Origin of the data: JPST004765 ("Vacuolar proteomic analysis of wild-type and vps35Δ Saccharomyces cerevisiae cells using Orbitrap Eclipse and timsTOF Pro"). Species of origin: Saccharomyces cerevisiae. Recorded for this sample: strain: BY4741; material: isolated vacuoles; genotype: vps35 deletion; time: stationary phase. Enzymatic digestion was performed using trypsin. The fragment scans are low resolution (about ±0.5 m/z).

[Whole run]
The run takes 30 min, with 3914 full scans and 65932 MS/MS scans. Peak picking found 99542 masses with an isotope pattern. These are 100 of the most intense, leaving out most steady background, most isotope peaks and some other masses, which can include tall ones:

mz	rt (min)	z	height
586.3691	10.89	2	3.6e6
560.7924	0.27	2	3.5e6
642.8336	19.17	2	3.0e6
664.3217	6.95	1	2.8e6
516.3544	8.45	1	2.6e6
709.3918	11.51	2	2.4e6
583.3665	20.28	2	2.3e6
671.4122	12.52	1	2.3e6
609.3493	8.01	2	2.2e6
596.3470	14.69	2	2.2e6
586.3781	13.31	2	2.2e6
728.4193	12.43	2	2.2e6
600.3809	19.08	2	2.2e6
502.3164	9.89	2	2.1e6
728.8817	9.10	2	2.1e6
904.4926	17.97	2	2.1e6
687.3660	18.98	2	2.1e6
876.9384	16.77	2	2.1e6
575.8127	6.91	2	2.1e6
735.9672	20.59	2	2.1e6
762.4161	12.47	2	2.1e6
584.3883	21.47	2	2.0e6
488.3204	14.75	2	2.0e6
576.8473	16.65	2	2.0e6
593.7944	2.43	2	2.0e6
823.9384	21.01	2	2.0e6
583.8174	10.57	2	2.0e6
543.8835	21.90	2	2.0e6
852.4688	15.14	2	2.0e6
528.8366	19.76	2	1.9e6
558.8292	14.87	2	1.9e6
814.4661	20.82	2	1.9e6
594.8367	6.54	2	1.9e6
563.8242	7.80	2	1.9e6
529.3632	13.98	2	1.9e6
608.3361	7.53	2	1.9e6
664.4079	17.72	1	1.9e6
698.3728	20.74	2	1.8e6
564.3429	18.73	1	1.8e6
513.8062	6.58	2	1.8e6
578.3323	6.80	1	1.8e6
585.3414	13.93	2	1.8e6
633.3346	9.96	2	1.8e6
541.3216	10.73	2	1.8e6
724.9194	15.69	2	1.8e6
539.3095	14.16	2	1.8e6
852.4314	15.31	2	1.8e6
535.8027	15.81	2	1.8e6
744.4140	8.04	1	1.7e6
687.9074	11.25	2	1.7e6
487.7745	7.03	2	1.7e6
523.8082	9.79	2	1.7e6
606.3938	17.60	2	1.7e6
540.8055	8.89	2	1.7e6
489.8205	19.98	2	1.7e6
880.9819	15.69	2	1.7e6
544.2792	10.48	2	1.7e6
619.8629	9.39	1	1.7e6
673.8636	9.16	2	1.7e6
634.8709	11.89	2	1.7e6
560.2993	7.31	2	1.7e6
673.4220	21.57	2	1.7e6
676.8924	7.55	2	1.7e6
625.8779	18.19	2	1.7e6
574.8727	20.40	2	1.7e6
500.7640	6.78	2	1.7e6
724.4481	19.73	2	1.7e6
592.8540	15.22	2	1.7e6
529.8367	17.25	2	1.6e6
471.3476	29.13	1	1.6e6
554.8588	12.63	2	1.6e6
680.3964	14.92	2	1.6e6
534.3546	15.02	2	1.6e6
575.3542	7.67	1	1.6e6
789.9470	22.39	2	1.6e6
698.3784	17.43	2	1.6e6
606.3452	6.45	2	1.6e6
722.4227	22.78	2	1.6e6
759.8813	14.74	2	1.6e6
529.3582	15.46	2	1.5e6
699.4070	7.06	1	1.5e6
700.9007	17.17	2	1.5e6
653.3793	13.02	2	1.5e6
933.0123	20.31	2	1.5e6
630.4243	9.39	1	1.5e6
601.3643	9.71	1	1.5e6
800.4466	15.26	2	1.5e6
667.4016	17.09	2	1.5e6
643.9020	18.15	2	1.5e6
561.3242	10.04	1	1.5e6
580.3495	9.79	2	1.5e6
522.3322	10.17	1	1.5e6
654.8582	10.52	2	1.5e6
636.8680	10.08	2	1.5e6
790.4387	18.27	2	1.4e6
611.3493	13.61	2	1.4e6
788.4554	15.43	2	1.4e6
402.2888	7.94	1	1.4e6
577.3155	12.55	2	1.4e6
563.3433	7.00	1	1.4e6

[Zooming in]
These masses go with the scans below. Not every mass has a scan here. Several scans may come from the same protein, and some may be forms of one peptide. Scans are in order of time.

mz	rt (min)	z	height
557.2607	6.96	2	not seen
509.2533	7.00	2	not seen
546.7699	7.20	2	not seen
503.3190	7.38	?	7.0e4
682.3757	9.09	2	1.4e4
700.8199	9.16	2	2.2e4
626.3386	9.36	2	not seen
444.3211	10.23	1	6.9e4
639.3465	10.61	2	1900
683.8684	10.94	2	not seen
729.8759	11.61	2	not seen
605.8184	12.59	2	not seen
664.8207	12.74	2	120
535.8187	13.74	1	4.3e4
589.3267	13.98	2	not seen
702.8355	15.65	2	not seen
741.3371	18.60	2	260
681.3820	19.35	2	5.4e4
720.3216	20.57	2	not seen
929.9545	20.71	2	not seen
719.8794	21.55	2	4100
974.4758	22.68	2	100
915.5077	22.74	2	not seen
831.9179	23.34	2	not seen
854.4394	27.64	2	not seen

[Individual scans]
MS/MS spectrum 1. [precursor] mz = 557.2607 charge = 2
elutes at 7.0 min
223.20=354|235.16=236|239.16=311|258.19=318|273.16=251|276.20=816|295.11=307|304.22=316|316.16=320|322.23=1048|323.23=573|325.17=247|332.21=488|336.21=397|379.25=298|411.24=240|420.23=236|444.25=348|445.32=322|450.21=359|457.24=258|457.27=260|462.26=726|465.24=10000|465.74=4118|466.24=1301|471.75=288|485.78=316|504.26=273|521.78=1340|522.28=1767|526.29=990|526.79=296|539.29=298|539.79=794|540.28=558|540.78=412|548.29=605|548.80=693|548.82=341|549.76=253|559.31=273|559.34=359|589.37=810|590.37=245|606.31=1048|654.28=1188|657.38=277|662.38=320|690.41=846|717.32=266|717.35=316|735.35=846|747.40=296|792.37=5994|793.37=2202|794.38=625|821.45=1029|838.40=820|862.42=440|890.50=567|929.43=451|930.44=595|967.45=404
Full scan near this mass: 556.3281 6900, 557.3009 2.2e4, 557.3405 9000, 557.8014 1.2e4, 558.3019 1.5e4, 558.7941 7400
Interpretation: ALHGEGSGEEK
Posterior probability: 0.99
From: Small ribosomal subunit protein eS1A (RPS1A, P33442) (or a close relative)
Annotated peaks: y2-H2O (258.19) | y2 (276.20) | b3-H2O (304.22) | b3 (322.23) | b4 (379.25) | y4-H2O (444.25) | y4 (462.26) | y9^2 (465.24) | y10^2 (521.78) | y6-NH3 (589.37) | y6-NH3 iso1 (590.37) | y6 (606.31) | y7-H2O (717.35) | y7 (735.35) | y8 (792.37) | y8 iso1 (793.37) | b9 (838.40) | y9 (929.43) | b10 (967.45)

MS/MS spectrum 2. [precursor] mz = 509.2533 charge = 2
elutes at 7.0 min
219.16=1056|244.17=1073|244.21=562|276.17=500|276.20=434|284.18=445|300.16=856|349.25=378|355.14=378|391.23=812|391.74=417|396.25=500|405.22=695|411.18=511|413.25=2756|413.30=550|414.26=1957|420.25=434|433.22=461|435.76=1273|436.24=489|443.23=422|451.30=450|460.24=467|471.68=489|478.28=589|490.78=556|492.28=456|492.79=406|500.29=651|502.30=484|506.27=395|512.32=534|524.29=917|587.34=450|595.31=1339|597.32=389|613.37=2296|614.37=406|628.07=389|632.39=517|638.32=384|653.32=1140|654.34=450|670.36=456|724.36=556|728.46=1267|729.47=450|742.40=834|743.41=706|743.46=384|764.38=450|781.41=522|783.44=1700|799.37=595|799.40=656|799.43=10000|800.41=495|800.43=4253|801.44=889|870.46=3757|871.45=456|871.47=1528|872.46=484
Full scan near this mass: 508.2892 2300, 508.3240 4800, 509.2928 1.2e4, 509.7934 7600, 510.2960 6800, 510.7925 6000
Interpretation: FAGETVHEK
Posterior probability: 0.99
From: SWR1-complex protein 5 (SWC5, P38326)
Annotated peaks: b2 (219.16) | y7-H2O^2 (391.23) | y3-NH3 (396.25) | b4 (405.22) | y3 (413.25) | y8^2 (435.76) | a5 (478.28) | b5 (506.27) | y4 (512.32) | b6-H2O (587.34) | y5-H2O (595.31) | y5 (613.37) | y5 iso1 (614.37) | y6 or b7 (742.40) | y7-H2O (781.41) | y7 (799.43) | y7 iso1 (800.41) | y8 (870.46) | b8 (871.47) | b8 iso1 (872.46)

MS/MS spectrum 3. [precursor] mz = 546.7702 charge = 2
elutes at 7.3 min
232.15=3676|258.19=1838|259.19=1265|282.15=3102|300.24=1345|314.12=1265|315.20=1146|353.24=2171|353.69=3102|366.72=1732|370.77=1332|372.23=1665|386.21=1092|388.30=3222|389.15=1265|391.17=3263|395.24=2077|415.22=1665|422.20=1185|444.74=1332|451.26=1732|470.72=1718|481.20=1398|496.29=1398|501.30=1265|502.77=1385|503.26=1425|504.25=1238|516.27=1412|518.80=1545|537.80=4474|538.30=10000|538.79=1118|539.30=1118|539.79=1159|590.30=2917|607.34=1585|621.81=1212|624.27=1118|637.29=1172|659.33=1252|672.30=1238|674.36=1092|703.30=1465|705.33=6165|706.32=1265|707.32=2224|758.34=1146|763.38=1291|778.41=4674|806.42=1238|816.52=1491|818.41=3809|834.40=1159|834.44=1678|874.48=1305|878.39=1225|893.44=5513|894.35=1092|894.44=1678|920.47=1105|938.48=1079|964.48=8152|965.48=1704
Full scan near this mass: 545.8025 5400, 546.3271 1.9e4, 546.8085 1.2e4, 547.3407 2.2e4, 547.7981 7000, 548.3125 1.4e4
Interpretation: KADGSMDLQK
Posterior probability: 0.99
From: SUMO-conjugating enzyme UBC9 (UBC9, P50623)
Annotated peaks: y2-NH3 (258.19) | b3 (315.20) | b4 (372.23) | y3 (388.30) | y4 (503.26) | p-H2O^2 (537.80) | b6 (590.30) | b7 (705.33) | b7 iso1 (706.32) | y7 (778.41) | b8 (818.41) | y8 (893.44) | y8 iso1 (894.35) | y9 (964.48) | y9 iso1 (965.48)

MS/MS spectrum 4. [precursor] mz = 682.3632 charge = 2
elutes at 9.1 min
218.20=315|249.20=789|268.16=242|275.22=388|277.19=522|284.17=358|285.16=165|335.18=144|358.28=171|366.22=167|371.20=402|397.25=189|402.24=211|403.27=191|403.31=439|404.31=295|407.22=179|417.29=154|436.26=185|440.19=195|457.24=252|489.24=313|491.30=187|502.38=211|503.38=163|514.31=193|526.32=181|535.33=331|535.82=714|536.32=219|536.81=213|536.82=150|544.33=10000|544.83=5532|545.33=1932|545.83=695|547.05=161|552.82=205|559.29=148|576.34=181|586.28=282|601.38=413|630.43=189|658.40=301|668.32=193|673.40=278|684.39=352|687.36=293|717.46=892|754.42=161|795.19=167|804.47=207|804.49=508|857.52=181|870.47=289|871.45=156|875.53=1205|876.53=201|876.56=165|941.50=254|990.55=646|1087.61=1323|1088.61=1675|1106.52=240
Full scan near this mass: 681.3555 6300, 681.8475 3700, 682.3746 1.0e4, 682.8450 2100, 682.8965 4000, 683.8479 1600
Interpretation: YLPDASSQVK(cam)AK
Posterior probability: 0.60
Alternatives: YLPDASSQVKAK(cam) - 0.10; something unlisted - 0.30
These differ only in where the modification sits.
From: Non-selective voltage-gated ion channel 1 (POR1, P04840), if the peptide is right
Annotated peaks (first sequence): y2 (218.20) | a2 (249.20) | b2 (277.19) | y3 (403.31) | b4 (489.24) | y4 (502.38) | y10^2 (544.33) | y5 (630.43) | p-H2O^2 (673.40) | y6 (717.46) | y7 (804.49) | y8 (875.53) | y8 iso1 (876.53) | y9 (990.55) | y10 (1087.61)

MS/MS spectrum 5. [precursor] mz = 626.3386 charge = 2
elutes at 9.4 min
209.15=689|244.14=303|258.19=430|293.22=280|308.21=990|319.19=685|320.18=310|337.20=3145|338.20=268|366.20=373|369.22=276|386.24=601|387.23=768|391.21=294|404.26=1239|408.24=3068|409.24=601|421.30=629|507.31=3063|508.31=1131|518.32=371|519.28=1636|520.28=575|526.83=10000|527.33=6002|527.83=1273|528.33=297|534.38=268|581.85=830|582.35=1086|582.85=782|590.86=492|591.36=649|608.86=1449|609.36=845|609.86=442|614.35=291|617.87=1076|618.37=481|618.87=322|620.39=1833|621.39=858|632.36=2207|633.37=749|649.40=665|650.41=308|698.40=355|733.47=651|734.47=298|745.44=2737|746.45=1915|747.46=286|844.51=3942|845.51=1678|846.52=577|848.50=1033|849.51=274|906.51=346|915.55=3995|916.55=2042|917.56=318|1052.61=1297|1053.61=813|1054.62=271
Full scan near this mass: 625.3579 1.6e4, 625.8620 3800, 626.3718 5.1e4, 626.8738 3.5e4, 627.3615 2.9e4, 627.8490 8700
Interpretation: AQHAVILDQEK
Posterior probability: 0.99
From: Small ribosomal subunit protein eS25A (RPS25A, Q3E792) (or a close relative)
Annotated peaks: y2-H2O (258.19) | b3-H2O (319.19) | b3 (337.20) | y3-H2O (386.24) | y3-NH3 (387.23) | b4-NH3 (391.21) | y3 (404.26) | b4 (408.24) | b4 iso1 (409.24) | b5 (507.31) | b5 iso1 (508.31) | y4 (519.28) | y4 iso1 (520.28) | y9^2 (526.83) | y10-H2O^2 (581.85) | y10^2 (590.86) | y5-H2O (614.35) | b6 (620.39) | b6 iso1 (621.39) | y5 (632.36) | y5 iso1 (633.37) | b7 (733.47) | b7 iso1 (734.47) | y6 (745.44) | y7 (844.51) | y7 iso1 (845.51) | b8 (848.50) | b8 iso1 (849.51) | y8 (915.55) | y8 iso1 (916.55) | y9 (1052.61) | y9 iso1 (1053.61)

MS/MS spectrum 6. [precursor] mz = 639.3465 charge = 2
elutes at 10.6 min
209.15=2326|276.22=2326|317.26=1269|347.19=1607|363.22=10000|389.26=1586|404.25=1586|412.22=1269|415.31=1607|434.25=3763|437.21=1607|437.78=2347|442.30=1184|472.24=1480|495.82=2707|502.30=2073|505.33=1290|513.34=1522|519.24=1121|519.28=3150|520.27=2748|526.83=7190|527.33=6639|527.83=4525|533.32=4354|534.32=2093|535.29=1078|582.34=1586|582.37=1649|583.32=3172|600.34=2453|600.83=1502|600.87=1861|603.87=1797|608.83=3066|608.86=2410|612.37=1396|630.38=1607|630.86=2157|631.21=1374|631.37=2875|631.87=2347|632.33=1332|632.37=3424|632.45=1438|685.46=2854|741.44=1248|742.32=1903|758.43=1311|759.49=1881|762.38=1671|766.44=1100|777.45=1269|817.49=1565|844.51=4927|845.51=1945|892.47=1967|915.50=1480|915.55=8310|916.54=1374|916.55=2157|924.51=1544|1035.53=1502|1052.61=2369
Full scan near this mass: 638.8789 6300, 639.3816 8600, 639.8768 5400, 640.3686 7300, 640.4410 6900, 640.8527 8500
Relative to scan 5, this peptide measures about 26.02 Da heavier. The peaks in common include scan 5's y3, y4, y5, y7, y8, y9 and y9^2. Moved by the same mass: that scan's b3 to 363.22, b4 to 434.25, b5 to 533.32, b7 to 759.49.
Interpretation: (+26)-AQHAVILDQEK
Posterior probability: 0.80
Alternatives: something unlisted - 0.20
From: Small ribosomal subunit protein eS25A (RPS25A, Q3E792) (or a close relative), if the peptide is right
Annotated peaks: b2-NH3 (209.15) | y2 (276.22) | b3 (363.22) | y3 (404.25) | b4 (434.25) | a5 (505.33) | y4 (519.28) | y9^2 (526.83) | b5 (533.32) | b5 iso1 (534.32) | p-H2O^2 (630.38) | y5 (632.37) | b7-H2O (741.44) | b7 (759.49) | y7 (844.51) | y7 iso1 (845.51) | y8 (915.55) | y8 iso1 (916.54) | y9 (1052.61)

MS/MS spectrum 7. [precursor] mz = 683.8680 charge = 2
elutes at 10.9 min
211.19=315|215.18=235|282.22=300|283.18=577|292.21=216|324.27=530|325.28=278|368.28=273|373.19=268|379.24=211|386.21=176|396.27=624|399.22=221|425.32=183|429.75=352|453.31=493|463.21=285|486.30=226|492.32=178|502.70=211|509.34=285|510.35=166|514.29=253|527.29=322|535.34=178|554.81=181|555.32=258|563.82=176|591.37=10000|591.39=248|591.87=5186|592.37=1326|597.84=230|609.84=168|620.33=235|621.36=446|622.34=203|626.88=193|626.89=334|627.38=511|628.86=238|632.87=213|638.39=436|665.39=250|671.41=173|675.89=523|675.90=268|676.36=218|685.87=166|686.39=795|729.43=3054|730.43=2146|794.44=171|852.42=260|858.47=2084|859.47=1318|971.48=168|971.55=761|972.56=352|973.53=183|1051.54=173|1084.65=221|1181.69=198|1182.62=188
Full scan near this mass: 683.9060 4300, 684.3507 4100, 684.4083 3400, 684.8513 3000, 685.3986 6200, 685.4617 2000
Interpretation: NAPLIEPEAEKR
Posterior probability: 0.99
From: Signal transduction protein MDG1 (MDG1, P53885)
Annotated peaks: b3 (283.18) | a4 (368.28) | b4-NH3 (379.24) | b4 (396.27) | y7^2 (429.75) | b5-NH3 (492.32) | b5 (509.34) | y10^2 (591.37) | b6-H2O (620.33) | b6-NH3 (621.36) | b6-NH3 iso1 (622.34) | y11^2 (626.89) | b6 (638.39) | y6 (729.43) | y7 (858.47) | y7 iso1 (859.47) | y8 (971.55) | y8 iso1 (972.56) | y9 (1084.65)

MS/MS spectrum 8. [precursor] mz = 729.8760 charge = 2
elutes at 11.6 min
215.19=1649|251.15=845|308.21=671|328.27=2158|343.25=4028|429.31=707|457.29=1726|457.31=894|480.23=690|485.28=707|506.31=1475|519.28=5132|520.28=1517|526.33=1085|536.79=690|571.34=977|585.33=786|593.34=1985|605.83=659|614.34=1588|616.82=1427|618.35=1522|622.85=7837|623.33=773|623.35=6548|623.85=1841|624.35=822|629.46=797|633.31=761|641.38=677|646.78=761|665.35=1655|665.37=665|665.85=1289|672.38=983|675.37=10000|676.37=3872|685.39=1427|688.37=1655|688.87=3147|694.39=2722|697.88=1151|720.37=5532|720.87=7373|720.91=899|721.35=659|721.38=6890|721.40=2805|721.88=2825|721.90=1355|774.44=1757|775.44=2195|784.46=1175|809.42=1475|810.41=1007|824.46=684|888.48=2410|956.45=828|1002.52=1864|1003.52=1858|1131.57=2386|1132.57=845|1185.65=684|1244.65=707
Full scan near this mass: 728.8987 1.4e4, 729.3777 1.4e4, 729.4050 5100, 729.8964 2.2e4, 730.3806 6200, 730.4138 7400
Interpretation: TIIENNVGVNEEK
Posterior probability: 0.99
From: Signal transduction protein MDG1 (MDG1, P53885)
Annotated peaks: b2 (215.19) | b3 (328.27) | a4 (429.31) | b4 (457.29) | y4 (519.28) | y4 iso1 (520.28) | b5 (571.34) | y5 (618.35) | y11^2 (622.85) | y6 (675.37) | y6 iso1 (676.37) | b6 (685.39) | p-H2O^2 (720.87) | y7 (774.44) | b7 (784.46) | b8-NH3 (824.46) | y8 (888.48) | y9 (1002.52) | y10 (1131.57) | y10 iso1 (1132.57) | y11 (1244.65)

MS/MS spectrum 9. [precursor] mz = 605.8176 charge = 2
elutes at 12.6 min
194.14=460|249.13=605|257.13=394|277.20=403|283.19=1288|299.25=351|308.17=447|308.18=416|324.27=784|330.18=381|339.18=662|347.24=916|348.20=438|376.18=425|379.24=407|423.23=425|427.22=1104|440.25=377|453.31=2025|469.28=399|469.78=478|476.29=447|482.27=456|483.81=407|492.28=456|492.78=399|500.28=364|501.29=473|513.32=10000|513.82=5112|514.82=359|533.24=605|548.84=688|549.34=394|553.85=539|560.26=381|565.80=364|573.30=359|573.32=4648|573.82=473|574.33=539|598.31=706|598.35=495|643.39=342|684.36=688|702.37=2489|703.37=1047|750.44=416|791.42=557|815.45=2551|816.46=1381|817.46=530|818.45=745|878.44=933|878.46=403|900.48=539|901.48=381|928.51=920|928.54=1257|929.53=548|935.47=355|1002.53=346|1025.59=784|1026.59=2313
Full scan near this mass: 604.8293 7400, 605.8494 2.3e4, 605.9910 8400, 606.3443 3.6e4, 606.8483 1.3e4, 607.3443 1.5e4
Compared with scan 7, this peptide measures about 156.10 Da lighter. The peaks in common include that scan's b3. Shifted by that mass, divided by the ion's charge: that scan's y6 to 573.32 (y5 here), y7 to 702.37 (y6 here), y8 to 815.45 (y7 here), y9 to 928.54 (y8 here), y10^2 to 513.32 (y9^2 here).
Interpretation: NAPLIEPEAEK
Posterior probability: 0.99
From: Signal transduction protein MDG1 (MDG1, P53885)
Annotated peaks: b3 (283.19) | y3-NH3 (330.18) | y3 (347.24) | b4-NH3 (379.24) | y4 (476.29) | b5-NH3 (492.28) | y9^2 (513.32) | y10^2 (548.84) | y5 (573.32) | y6-H2O (684.36) | y6 (702.37) | y6 iso1 (703.37) | y7 (815.45) | y7 iso1 (816.46) | y8 (928.54) | y8 iso1 (929.53) | b9 (935.47) | y9 (1025.59)

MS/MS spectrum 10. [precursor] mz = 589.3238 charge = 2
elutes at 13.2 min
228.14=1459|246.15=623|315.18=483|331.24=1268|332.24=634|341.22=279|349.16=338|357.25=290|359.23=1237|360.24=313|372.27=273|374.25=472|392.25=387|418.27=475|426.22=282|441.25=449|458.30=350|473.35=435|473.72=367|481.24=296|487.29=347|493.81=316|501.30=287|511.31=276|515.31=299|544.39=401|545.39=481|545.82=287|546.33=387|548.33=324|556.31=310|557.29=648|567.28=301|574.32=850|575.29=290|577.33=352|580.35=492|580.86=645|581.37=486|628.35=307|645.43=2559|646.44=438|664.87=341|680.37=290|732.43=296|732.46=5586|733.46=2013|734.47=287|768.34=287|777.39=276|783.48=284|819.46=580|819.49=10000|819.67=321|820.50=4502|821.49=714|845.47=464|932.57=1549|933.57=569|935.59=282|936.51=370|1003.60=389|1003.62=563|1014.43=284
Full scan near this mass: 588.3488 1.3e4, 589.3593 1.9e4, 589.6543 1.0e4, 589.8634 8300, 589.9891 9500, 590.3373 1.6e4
Interpretation: STGLKSASDALK
Posterior probability: 0.99
From: Small ribosomal subunit protein eS1A (RPS1A, P33442)
Annotated peaks: b3-H2O (228.14) | b3 (246.15) | y3 (331.24) | b4-H2O (341.22) | b4 (359.23) | b4 iso1 (360.24) | b5 (487.29) | y5-H2O (515.31) | b6-H2O (556.31) | b6-NH3 (557.29) | b6 (574.32) | b6 iso1 (575.29) | b7-NH3 (628.35) | b7 (645.43) | b7 iso1 (646.44) | b8 (732.46) | b8 iso1 (733.46) | y8 (819.49) | y9 (932.57) | y9 iso1 (933.57) | a11 (1003.62)

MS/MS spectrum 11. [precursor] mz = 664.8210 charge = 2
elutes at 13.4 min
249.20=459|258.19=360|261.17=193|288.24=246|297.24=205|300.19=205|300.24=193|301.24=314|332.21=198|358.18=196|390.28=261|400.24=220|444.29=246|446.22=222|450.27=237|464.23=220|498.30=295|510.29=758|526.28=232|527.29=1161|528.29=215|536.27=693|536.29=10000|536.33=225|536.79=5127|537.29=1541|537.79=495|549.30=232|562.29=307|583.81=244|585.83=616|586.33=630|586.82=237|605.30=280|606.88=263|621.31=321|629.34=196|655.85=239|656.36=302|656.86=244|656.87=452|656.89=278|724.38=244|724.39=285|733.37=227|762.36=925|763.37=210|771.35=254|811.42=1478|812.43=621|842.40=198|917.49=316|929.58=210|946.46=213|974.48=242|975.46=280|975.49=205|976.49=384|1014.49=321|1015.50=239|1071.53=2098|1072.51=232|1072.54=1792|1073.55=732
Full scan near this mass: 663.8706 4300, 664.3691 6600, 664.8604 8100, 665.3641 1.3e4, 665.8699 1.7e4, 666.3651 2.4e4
Interpretation: TGVPYSDVEAYK
Posterior probability: 0.99
From: Vacuolar protein sorting-associated protein 72 (VPS72, Q03388)
Annotated peaks: b3 (258.19) | y4 (510.29) | y9-H2O^2 (527.29) | y9^2 (536.29) | b6 (605.30) | y6 (724.39) | y7 (811.42) | y7 iso1 (812.43) | y8 (974.48) | y9 (1071.53) | y9 iso1 (1072.51)

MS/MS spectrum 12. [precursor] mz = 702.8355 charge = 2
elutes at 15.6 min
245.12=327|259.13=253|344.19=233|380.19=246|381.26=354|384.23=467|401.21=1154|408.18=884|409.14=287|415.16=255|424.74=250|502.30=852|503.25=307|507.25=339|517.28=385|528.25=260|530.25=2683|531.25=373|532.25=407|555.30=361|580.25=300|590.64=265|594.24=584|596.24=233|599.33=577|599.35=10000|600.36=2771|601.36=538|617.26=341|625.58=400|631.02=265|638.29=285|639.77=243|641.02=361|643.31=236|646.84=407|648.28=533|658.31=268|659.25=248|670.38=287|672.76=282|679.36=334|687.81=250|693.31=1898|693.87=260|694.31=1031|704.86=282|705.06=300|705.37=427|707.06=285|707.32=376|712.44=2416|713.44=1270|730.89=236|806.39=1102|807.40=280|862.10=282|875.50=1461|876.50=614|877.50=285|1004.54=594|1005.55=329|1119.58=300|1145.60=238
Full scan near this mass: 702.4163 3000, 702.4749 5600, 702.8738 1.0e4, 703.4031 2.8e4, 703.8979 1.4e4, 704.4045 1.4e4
Interpretation: DAVDEYIPTPER
Posterior probability: 0.99
From: Elongation factor Tu, mitochondrial (TUF1, P02992)
Annotated peaks: b4 or y3 (401.21) | y4 (502.30) | y4 iso1 (503.25) | b5 (530.25) | b5 iso1 (531.25) | y5 (599.35) | y5 iso1 (600.36) | b6 (693.31) | p-H2O^2 (693.87) | y6 (712.44) | y6 iso1 (713.44) | b7 (806.39) | b7 iso1 (807.40) | y7 (875.50) | y7 iso1 (876.50) | y9 (1119.58)

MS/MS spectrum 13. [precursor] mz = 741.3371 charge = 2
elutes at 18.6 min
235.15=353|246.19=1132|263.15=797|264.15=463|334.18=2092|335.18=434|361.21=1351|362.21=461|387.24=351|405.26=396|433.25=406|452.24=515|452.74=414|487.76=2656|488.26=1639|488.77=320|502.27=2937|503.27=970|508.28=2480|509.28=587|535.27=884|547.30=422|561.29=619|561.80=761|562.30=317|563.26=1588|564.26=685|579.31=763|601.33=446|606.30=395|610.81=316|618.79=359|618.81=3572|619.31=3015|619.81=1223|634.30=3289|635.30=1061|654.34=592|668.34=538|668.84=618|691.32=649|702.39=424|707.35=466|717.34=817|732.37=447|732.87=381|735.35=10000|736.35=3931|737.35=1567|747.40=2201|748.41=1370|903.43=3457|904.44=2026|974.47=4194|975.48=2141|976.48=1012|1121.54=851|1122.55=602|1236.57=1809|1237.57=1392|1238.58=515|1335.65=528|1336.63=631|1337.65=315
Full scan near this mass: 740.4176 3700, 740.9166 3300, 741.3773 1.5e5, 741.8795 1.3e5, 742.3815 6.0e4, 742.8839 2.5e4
Interpretation: DFYHATPAAFDVQ
Posterior probability: 0.99
From: Non-selective voltage-gated ion channel 1 (POR1, P04840)
Annotated peaks: a2 (235.15) | y2 (246.19) | b2 (263.15) | y3 (361.21) | y3 iso1 (362.21) | b9^2 (487.76) | y4 (508.28) | y4 iso1 (509.28) | a4 (535.27) | b4 (563.26) | b4 iso1 (564.26) | y5 (579.31) | y11-H2O^2 (601.33) | a5 (606.30) | b11^2 (618.81) | b5 (634.30) | b5 iso1 (635.30) | a6 (707.35) | b6-H2O (717.34) | p-H2O^2 (732.37) | b6 (735.35) | b6 iso1 (736.35) | y7 (747.40) | y7 iso1 (748.41) | b8 (903.43) | b8 iso1 (904.44) | b9 (974.47) | b9 iso1 (975.48) | b10 (1121.54) | b10 iso1 (1122.55) | b11 (1236.57) | b11 iso1 (1237.57) | b12 (1335.65)

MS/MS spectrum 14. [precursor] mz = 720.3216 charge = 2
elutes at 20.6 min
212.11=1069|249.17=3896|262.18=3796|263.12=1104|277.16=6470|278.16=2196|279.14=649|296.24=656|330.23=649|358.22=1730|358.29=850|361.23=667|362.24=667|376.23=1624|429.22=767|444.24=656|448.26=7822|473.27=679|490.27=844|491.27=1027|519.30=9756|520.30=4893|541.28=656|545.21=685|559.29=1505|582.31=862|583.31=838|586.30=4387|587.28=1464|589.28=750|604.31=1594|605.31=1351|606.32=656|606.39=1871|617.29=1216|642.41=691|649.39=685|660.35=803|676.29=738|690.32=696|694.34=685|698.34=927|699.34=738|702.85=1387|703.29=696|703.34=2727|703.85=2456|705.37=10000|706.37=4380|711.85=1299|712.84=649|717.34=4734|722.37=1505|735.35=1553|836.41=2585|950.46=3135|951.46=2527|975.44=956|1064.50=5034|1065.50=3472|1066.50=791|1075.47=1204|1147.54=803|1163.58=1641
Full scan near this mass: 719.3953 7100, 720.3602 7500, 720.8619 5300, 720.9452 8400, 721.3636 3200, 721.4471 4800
Interpretation: EFVNNMWAWDK
Posterior probability: 0.99
From: Elongation factor 1-gamma 2 (TEF4, P36008)
Annotated peaks: a2 (249.17) | y2 (262.18) | b2 (277.16) | b3-H2O (358.22) | b3 (376.23) | y3 (448.26) | b4-NH3 (473.27) | b4 (490.27) | y4 (519.30) | y9^2 (582.31) | b5-H2O (586.30) | b5 (604.31) | y5 (705.37) | y5 iso1 (706.37) | b6-H2O (717.34) | b6 (735.35) | y6 (836.41) | y7 (950.46) | b8-NH3 (975.44) | y8 (1064.50) | y8 iso1 (1065.50) | y9 (1163.58)

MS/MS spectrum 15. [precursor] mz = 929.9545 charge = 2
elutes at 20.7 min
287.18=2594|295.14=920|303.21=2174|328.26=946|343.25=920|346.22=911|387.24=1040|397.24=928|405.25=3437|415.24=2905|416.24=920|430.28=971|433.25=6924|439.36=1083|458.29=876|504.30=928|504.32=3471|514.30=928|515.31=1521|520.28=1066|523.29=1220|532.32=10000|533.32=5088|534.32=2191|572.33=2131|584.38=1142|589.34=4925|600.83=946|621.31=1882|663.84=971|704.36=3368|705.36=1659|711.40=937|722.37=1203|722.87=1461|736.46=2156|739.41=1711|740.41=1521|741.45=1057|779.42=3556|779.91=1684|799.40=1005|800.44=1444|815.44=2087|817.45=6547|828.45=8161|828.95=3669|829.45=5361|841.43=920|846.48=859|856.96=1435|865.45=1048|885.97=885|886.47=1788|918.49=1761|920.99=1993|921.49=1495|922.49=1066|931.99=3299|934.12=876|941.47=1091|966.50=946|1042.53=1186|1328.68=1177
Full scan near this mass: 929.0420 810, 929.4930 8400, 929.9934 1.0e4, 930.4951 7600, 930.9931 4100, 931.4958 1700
Interpretation: SPTFVGDLTMAHEGIVGGA
Posterior probability: 0.99
From: Non-selective voltage-gated ion channel 1 (POR1, P04840)
Annotated peaks: y4 (303.21) | a4 (405.25) | b4-H2O (415.24) | y5 (416.24) | b4 (433.25) | a5 (504.32) | b5-H2O (514.30) | b5 (532.32) | y7-H2O (584.38) | b6 (589.34) | b7 (704.36) | b7 iso1 (705.36) | b14^2 or y8-NH3 (722.37) | y8 (739.41) | b8-H2O (799.40) | b8 (817.45) | b16^2 (828.45) | y18^2 (886.47) | b9 (918.49) | p-H2O^2 (920.99) | y10 (941.47) | y11 (1042.53)

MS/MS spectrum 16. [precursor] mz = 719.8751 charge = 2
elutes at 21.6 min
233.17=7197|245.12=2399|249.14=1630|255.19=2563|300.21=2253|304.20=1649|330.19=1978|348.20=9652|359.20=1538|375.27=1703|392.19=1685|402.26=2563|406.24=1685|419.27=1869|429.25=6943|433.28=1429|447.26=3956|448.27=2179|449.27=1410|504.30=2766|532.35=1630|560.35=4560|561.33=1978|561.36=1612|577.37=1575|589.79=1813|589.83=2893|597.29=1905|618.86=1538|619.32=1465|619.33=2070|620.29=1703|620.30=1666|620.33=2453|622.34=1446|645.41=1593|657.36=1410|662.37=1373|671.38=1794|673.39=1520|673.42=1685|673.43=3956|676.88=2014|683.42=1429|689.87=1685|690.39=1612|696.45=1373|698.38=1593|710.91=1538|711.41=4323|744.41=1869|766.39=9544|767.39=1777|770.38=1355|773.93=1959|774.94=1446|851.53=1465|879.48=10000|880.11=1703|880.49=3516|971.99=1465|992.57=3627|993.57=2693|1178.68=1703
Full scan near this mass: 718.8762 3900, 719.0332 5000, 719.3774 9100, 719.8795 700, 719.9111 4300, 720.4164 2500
Interpretation: PYSVLLFDEVEK
Posterior probability: 0.99
From: Heat shock protein 104 (HSP104, P31539)
Annotated peaks: a2 (233.17) | b3-H2O (330.19) | b3 (348.20) | y3 (375.27) | a4 (419.27) | b4-H2O (429.25) | b4 (447.26) | y4 (504.30) | a5 (532.35) | b5 (560.35) | b5 iso1 (561.33) | y10^2 (589.83) | y5 (619.33) | a6 (645.41) | y11^2 (671.38) | b6 (673.43) | p-H2O^2 (710.91) | y6 (766.39) | y6 iso1 (767.39) | y7 (879.48) | y8 (992.57) | y8 iso1 (993.57) | y10 (1178.68)

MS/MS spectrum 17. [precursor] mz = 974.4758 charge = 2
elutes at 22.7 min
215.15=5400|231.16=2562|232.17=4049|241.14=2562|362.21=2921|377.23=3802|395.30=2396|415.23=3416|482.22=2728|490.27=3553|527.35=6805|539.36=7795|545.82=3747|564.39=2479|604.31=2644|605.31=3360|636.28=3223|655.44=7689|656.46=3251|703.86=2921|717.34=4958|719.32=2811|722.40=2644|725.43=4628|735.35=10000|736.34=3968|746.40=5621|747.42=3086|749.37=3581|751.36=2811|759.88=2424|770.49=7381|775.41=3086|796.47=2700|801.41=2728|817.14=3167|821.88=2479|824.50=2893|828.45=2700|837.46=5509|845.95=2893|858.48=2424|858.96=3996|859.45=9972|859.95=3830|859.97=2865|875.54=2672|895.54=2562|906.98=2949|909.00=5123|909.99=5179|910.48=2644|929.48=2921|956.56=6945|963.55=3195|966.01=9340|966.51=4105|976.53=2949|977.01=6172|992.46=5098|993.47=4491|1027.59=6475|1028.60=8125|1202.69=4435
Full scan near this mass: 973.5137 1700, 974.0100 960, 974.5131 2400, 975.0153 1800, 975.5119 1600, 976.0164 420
Relative to scan 14, the neutral mass is about 508.31 Da heavier. Shared peaks include that scan's b4, b5 and b6. Moved by the same mass: that scan's y2 to 770.49 (y7 here), y3 to 956.56 (y8 here), y4 to 1027.59 (y9 here).
Interpretation: EFVNNMWAWDKPVVVN
Posterior probability: 0.99
From: Elongation factor 1-gamma 2 (TEF4, P36008)
Annotated peaks: y2 (232.17) | b4 (490.27) | y5 (527.35) | b5 (604.31) | y6 (655.44) | y6 iso1 (656.46) | b6-H2O (717.34) | b6 (735.35) | b6 iso1 (736.34) | b12^2 (759.88) | y7 (770.49) | y15^2 (909.99) | y8 (956.56) | b8 (992.46) | y9 (1027.59)

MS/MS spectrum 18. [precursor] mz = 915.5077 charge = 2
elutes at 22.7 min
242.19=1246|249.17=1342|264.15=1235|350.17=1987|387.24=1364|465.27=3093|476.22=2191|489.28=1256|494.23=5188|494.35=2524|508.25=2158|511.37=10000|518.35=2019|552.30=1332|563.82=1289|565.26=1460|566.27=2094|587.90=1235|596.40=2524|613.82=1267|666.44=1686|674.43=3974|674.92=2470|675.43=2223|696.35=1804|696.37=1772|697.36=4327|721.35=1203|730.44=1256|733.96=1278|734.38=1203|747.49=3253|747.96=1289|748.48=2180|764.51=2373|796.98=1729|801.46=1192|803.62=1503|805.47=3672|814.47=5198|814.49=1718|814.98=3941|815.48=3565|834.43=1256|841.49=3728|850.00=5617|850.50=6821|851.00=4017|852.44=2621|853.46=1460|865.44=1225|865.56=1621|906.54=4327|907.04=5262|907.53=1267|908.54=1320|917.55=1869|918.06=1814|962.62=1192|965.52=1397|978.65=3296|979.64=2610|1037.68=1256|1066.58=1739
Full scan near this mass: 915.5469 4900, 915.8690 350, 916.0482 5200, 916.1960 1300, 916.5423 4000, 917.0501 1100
Interpretation: QLLRPGVTLGVGSSFDAL
Posterior probability: 0.99
From: Non-selective voltage-gated ion channel 1 (POR1, P04840)
Annotated peaks: b2 (242.19) | y4 (465.27) | b4-NH3 (494.35) | b4 (511.37) | y5 (552.30) | y7 (696.35) | b7-NH3 (747.49) | b7 (764.51) | b16^2 (814.47) | y9-H2O (834.43) | b17^2 (850.00) | y9 (852.44) | y9 iso1 (853.46) | b8 (865.56) | p-H2O^2 (906.54) | y10 (965.52) | b9 (978.65) | b9 iso1 (979.64) | y11 (1066.58)

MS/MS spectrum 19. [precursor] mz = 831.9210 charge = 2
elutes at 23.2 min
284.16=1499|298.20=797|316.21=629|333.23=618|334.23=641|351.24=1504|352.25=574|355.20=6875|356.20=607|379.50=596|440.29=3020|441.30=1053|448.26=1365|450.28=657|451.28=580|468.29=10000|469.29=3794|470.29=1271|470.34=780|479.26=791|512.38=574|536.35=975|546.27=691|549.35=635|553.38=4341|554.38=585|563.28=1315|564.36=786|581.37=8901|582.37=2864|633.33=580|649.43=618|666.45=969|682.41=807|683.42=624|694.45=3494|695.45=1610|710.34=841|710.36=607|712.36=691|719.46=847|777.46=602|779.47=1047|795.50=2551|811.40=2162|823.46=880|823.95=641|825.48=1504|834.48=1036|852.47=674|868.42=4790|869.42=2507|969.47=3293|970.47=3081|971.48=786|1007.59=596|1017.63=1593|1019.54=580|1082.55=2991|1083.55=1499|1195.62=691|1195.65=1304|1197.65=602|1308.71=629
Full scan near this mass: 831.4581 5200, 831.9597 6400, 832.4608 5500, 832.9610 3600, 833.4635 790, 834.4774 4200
Interpretation: GPEAIILTGTFDDWK
Posterior probability: 0.99
From: Signal transduction protein MDG1 (MDG1, P53885)
Annotated peaks: b3 (284.16) | y2-NH3 (316.21) | y2 (333.23) | b4 (355.20) | b4 iso1 (356.20) | a5 (440.29) | y3 (448.26) | b5-H2O (450.28) | b5 (468.29) | b5 iso1 (469.29) | y4-NH3 (546.27) | a6 (553.38) | y4 (563.28) | b6 (581.37) | b6 iso1 (582.37) | a7 (666.45) | b7 (694.45) | b7 iso1 (695.45) | y5 (710.34) | b8-H2O (777.46) | b8 (795.50) | y6 (811.40) | b9-H2O (834.48) | b9 (852.47) | y7 (868.42) | y7 iso1 (869.42) | y8 (969.47) | y9 (1082.55) | y9 iso1 (1083.55) | y10 (1195.65) | b12-H2O (1197.65) | y11 (1308.71)

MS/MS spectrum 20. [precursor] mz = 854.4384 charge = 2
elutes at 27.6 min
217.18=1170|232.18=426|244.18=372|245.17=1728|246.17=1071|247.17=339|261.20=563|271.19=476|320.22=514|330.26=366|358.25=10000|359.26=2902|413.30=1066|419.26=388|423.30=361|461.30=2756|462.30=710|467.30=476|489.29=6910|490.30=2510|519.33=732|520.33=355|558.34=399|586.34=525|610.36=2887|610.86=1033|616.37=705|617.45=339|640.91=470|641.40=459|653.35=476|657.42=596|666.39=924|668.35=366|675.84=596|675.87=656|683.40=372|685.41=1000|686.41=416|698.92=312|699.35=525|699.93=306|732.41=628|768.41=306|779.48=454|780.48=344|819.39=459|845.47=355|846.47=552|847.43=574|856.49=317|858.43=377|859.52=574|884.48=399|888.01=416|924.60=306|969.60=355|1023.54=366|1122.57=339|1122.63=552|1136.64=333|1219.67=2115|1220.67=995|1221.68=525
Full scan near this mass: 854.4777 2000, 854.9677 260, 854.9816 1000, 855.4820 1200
Interpretation: PFLMPVEDIFSISGR
Posterior probability: 0.99
From: Elongation factor Tu, mitochondrial (TUF1, P02992)
Annotated peaks: a2 (217.18) | y2 (232.18) | b2 (245.17) | a3 (330.26) | b3 (358.25) | b3 iso1 (359.26) | a4 (461.30) | b4 (489.29) | b4 iso1 (490.30) | y5 (519.33) | a5 (558.34) | b5 (586.34) | y11^2 (610.36) | a6 (657.42) | y6 (666.39) | y12^2 (675.87) | b6 (685.41) | b6 iso1 (686.41) | y13^2 (732.41) | y7 (779.48) | p-H2O^2 (845.47) | y9 (1023.54) | y10 (1122.63) | y11 (1219.67) | y11 iso1 (1220.67)

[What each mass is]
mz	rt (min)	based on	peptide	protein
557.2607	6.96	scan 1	ALHGEGSGEEK	RPS1A (or a close relative)
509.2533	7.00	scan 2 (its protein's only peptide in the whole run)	FAGETVHEK	SWC5 (rests on one peptide)
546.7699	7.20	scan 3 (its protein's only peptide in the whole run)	KADGSMDLQK	UBC9 (rests on one peptide)
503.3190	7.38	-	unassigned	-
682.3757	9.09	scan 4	YLPDASSQVK(cam)AK (uncertain)	POR1, if the peptide is right
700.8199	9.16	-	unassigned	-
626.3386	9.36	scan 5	AQHAVILDQEK	RPS25A (or a close relative)
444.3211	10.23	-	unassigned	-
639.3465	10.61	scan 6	(+26)-AQHAVILDQEK (uncertain)	RPS25A (or a close relative), if the peptide is right
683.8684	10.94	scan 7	NAPLIEPEAEKR	MDG1
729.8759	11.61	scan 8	TIIENNVGVNEEK	MDG1
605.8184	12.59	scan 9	NAPLIEPEAEK	MDG1
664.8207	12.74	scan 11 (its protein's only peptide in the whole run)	TGVPYSDVEAYK	VPS72 (rests on one peptide)
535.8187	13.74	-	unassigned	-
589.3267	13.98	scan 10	STGLKSASDALK	RPS1A
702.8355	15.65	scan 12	DAVDEYIPTPER	TUF1
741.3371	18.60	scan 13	DFYHATPAAFDVQ	POR1
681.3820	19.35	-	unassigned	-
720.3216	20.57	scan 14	EFVNNMWAWDK	TEF4
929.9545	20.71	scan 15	SPTFVGDLTMAHEGIVGGA	POR1
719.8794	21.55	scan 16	PYSVLLFDEVEK	HSP104
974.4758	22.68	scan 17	EFVNNMWAWDKPVVVN	TEF4
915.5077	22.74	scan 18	QLLRPGVTLGVGSSFDAL	POR1
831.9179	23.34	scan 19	GPEAIILTGTFDDWK	MDG1
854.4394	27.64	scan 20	PFLMPVEDIFSISGR	TUF1

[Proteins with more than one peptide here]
- Scans 1 and 10: 2 peptides of Small ribosomal subunit protein eS1A (RPS1A, P33442). These scans cover residues 51-62 and 230-240 of its 255 residues. 1 of the peptides could also come from a close relative.
- Scans 7, 8, 9 and 19: 4 peptides of Signal transduction protein MDG1 (MDG1, P53885). These scans cover residues 15-29, 114-125 and 182-194 of its 366 residues.
- Scans 12 and 20: 2 peptides of Elongation factor Tu, mitochondrial (TUF1, P02992). These scans cover residues 232-243 and 248-262 of its 437 residues.
- Scans 13, 15 and 18: 3 peptides of Non-selective voltage-gated ion channel 1 (POR1, P04840). These scans cover residues 20-32, 133-151 and 249-266 of its 283 residues. Scan 4 may belong here too.
- Scans 14 and 17: 2 peptides of Elongation factor 1-gamma 2 (TEF4, P36008). These scans cover residues 384-399 of its 412 residues.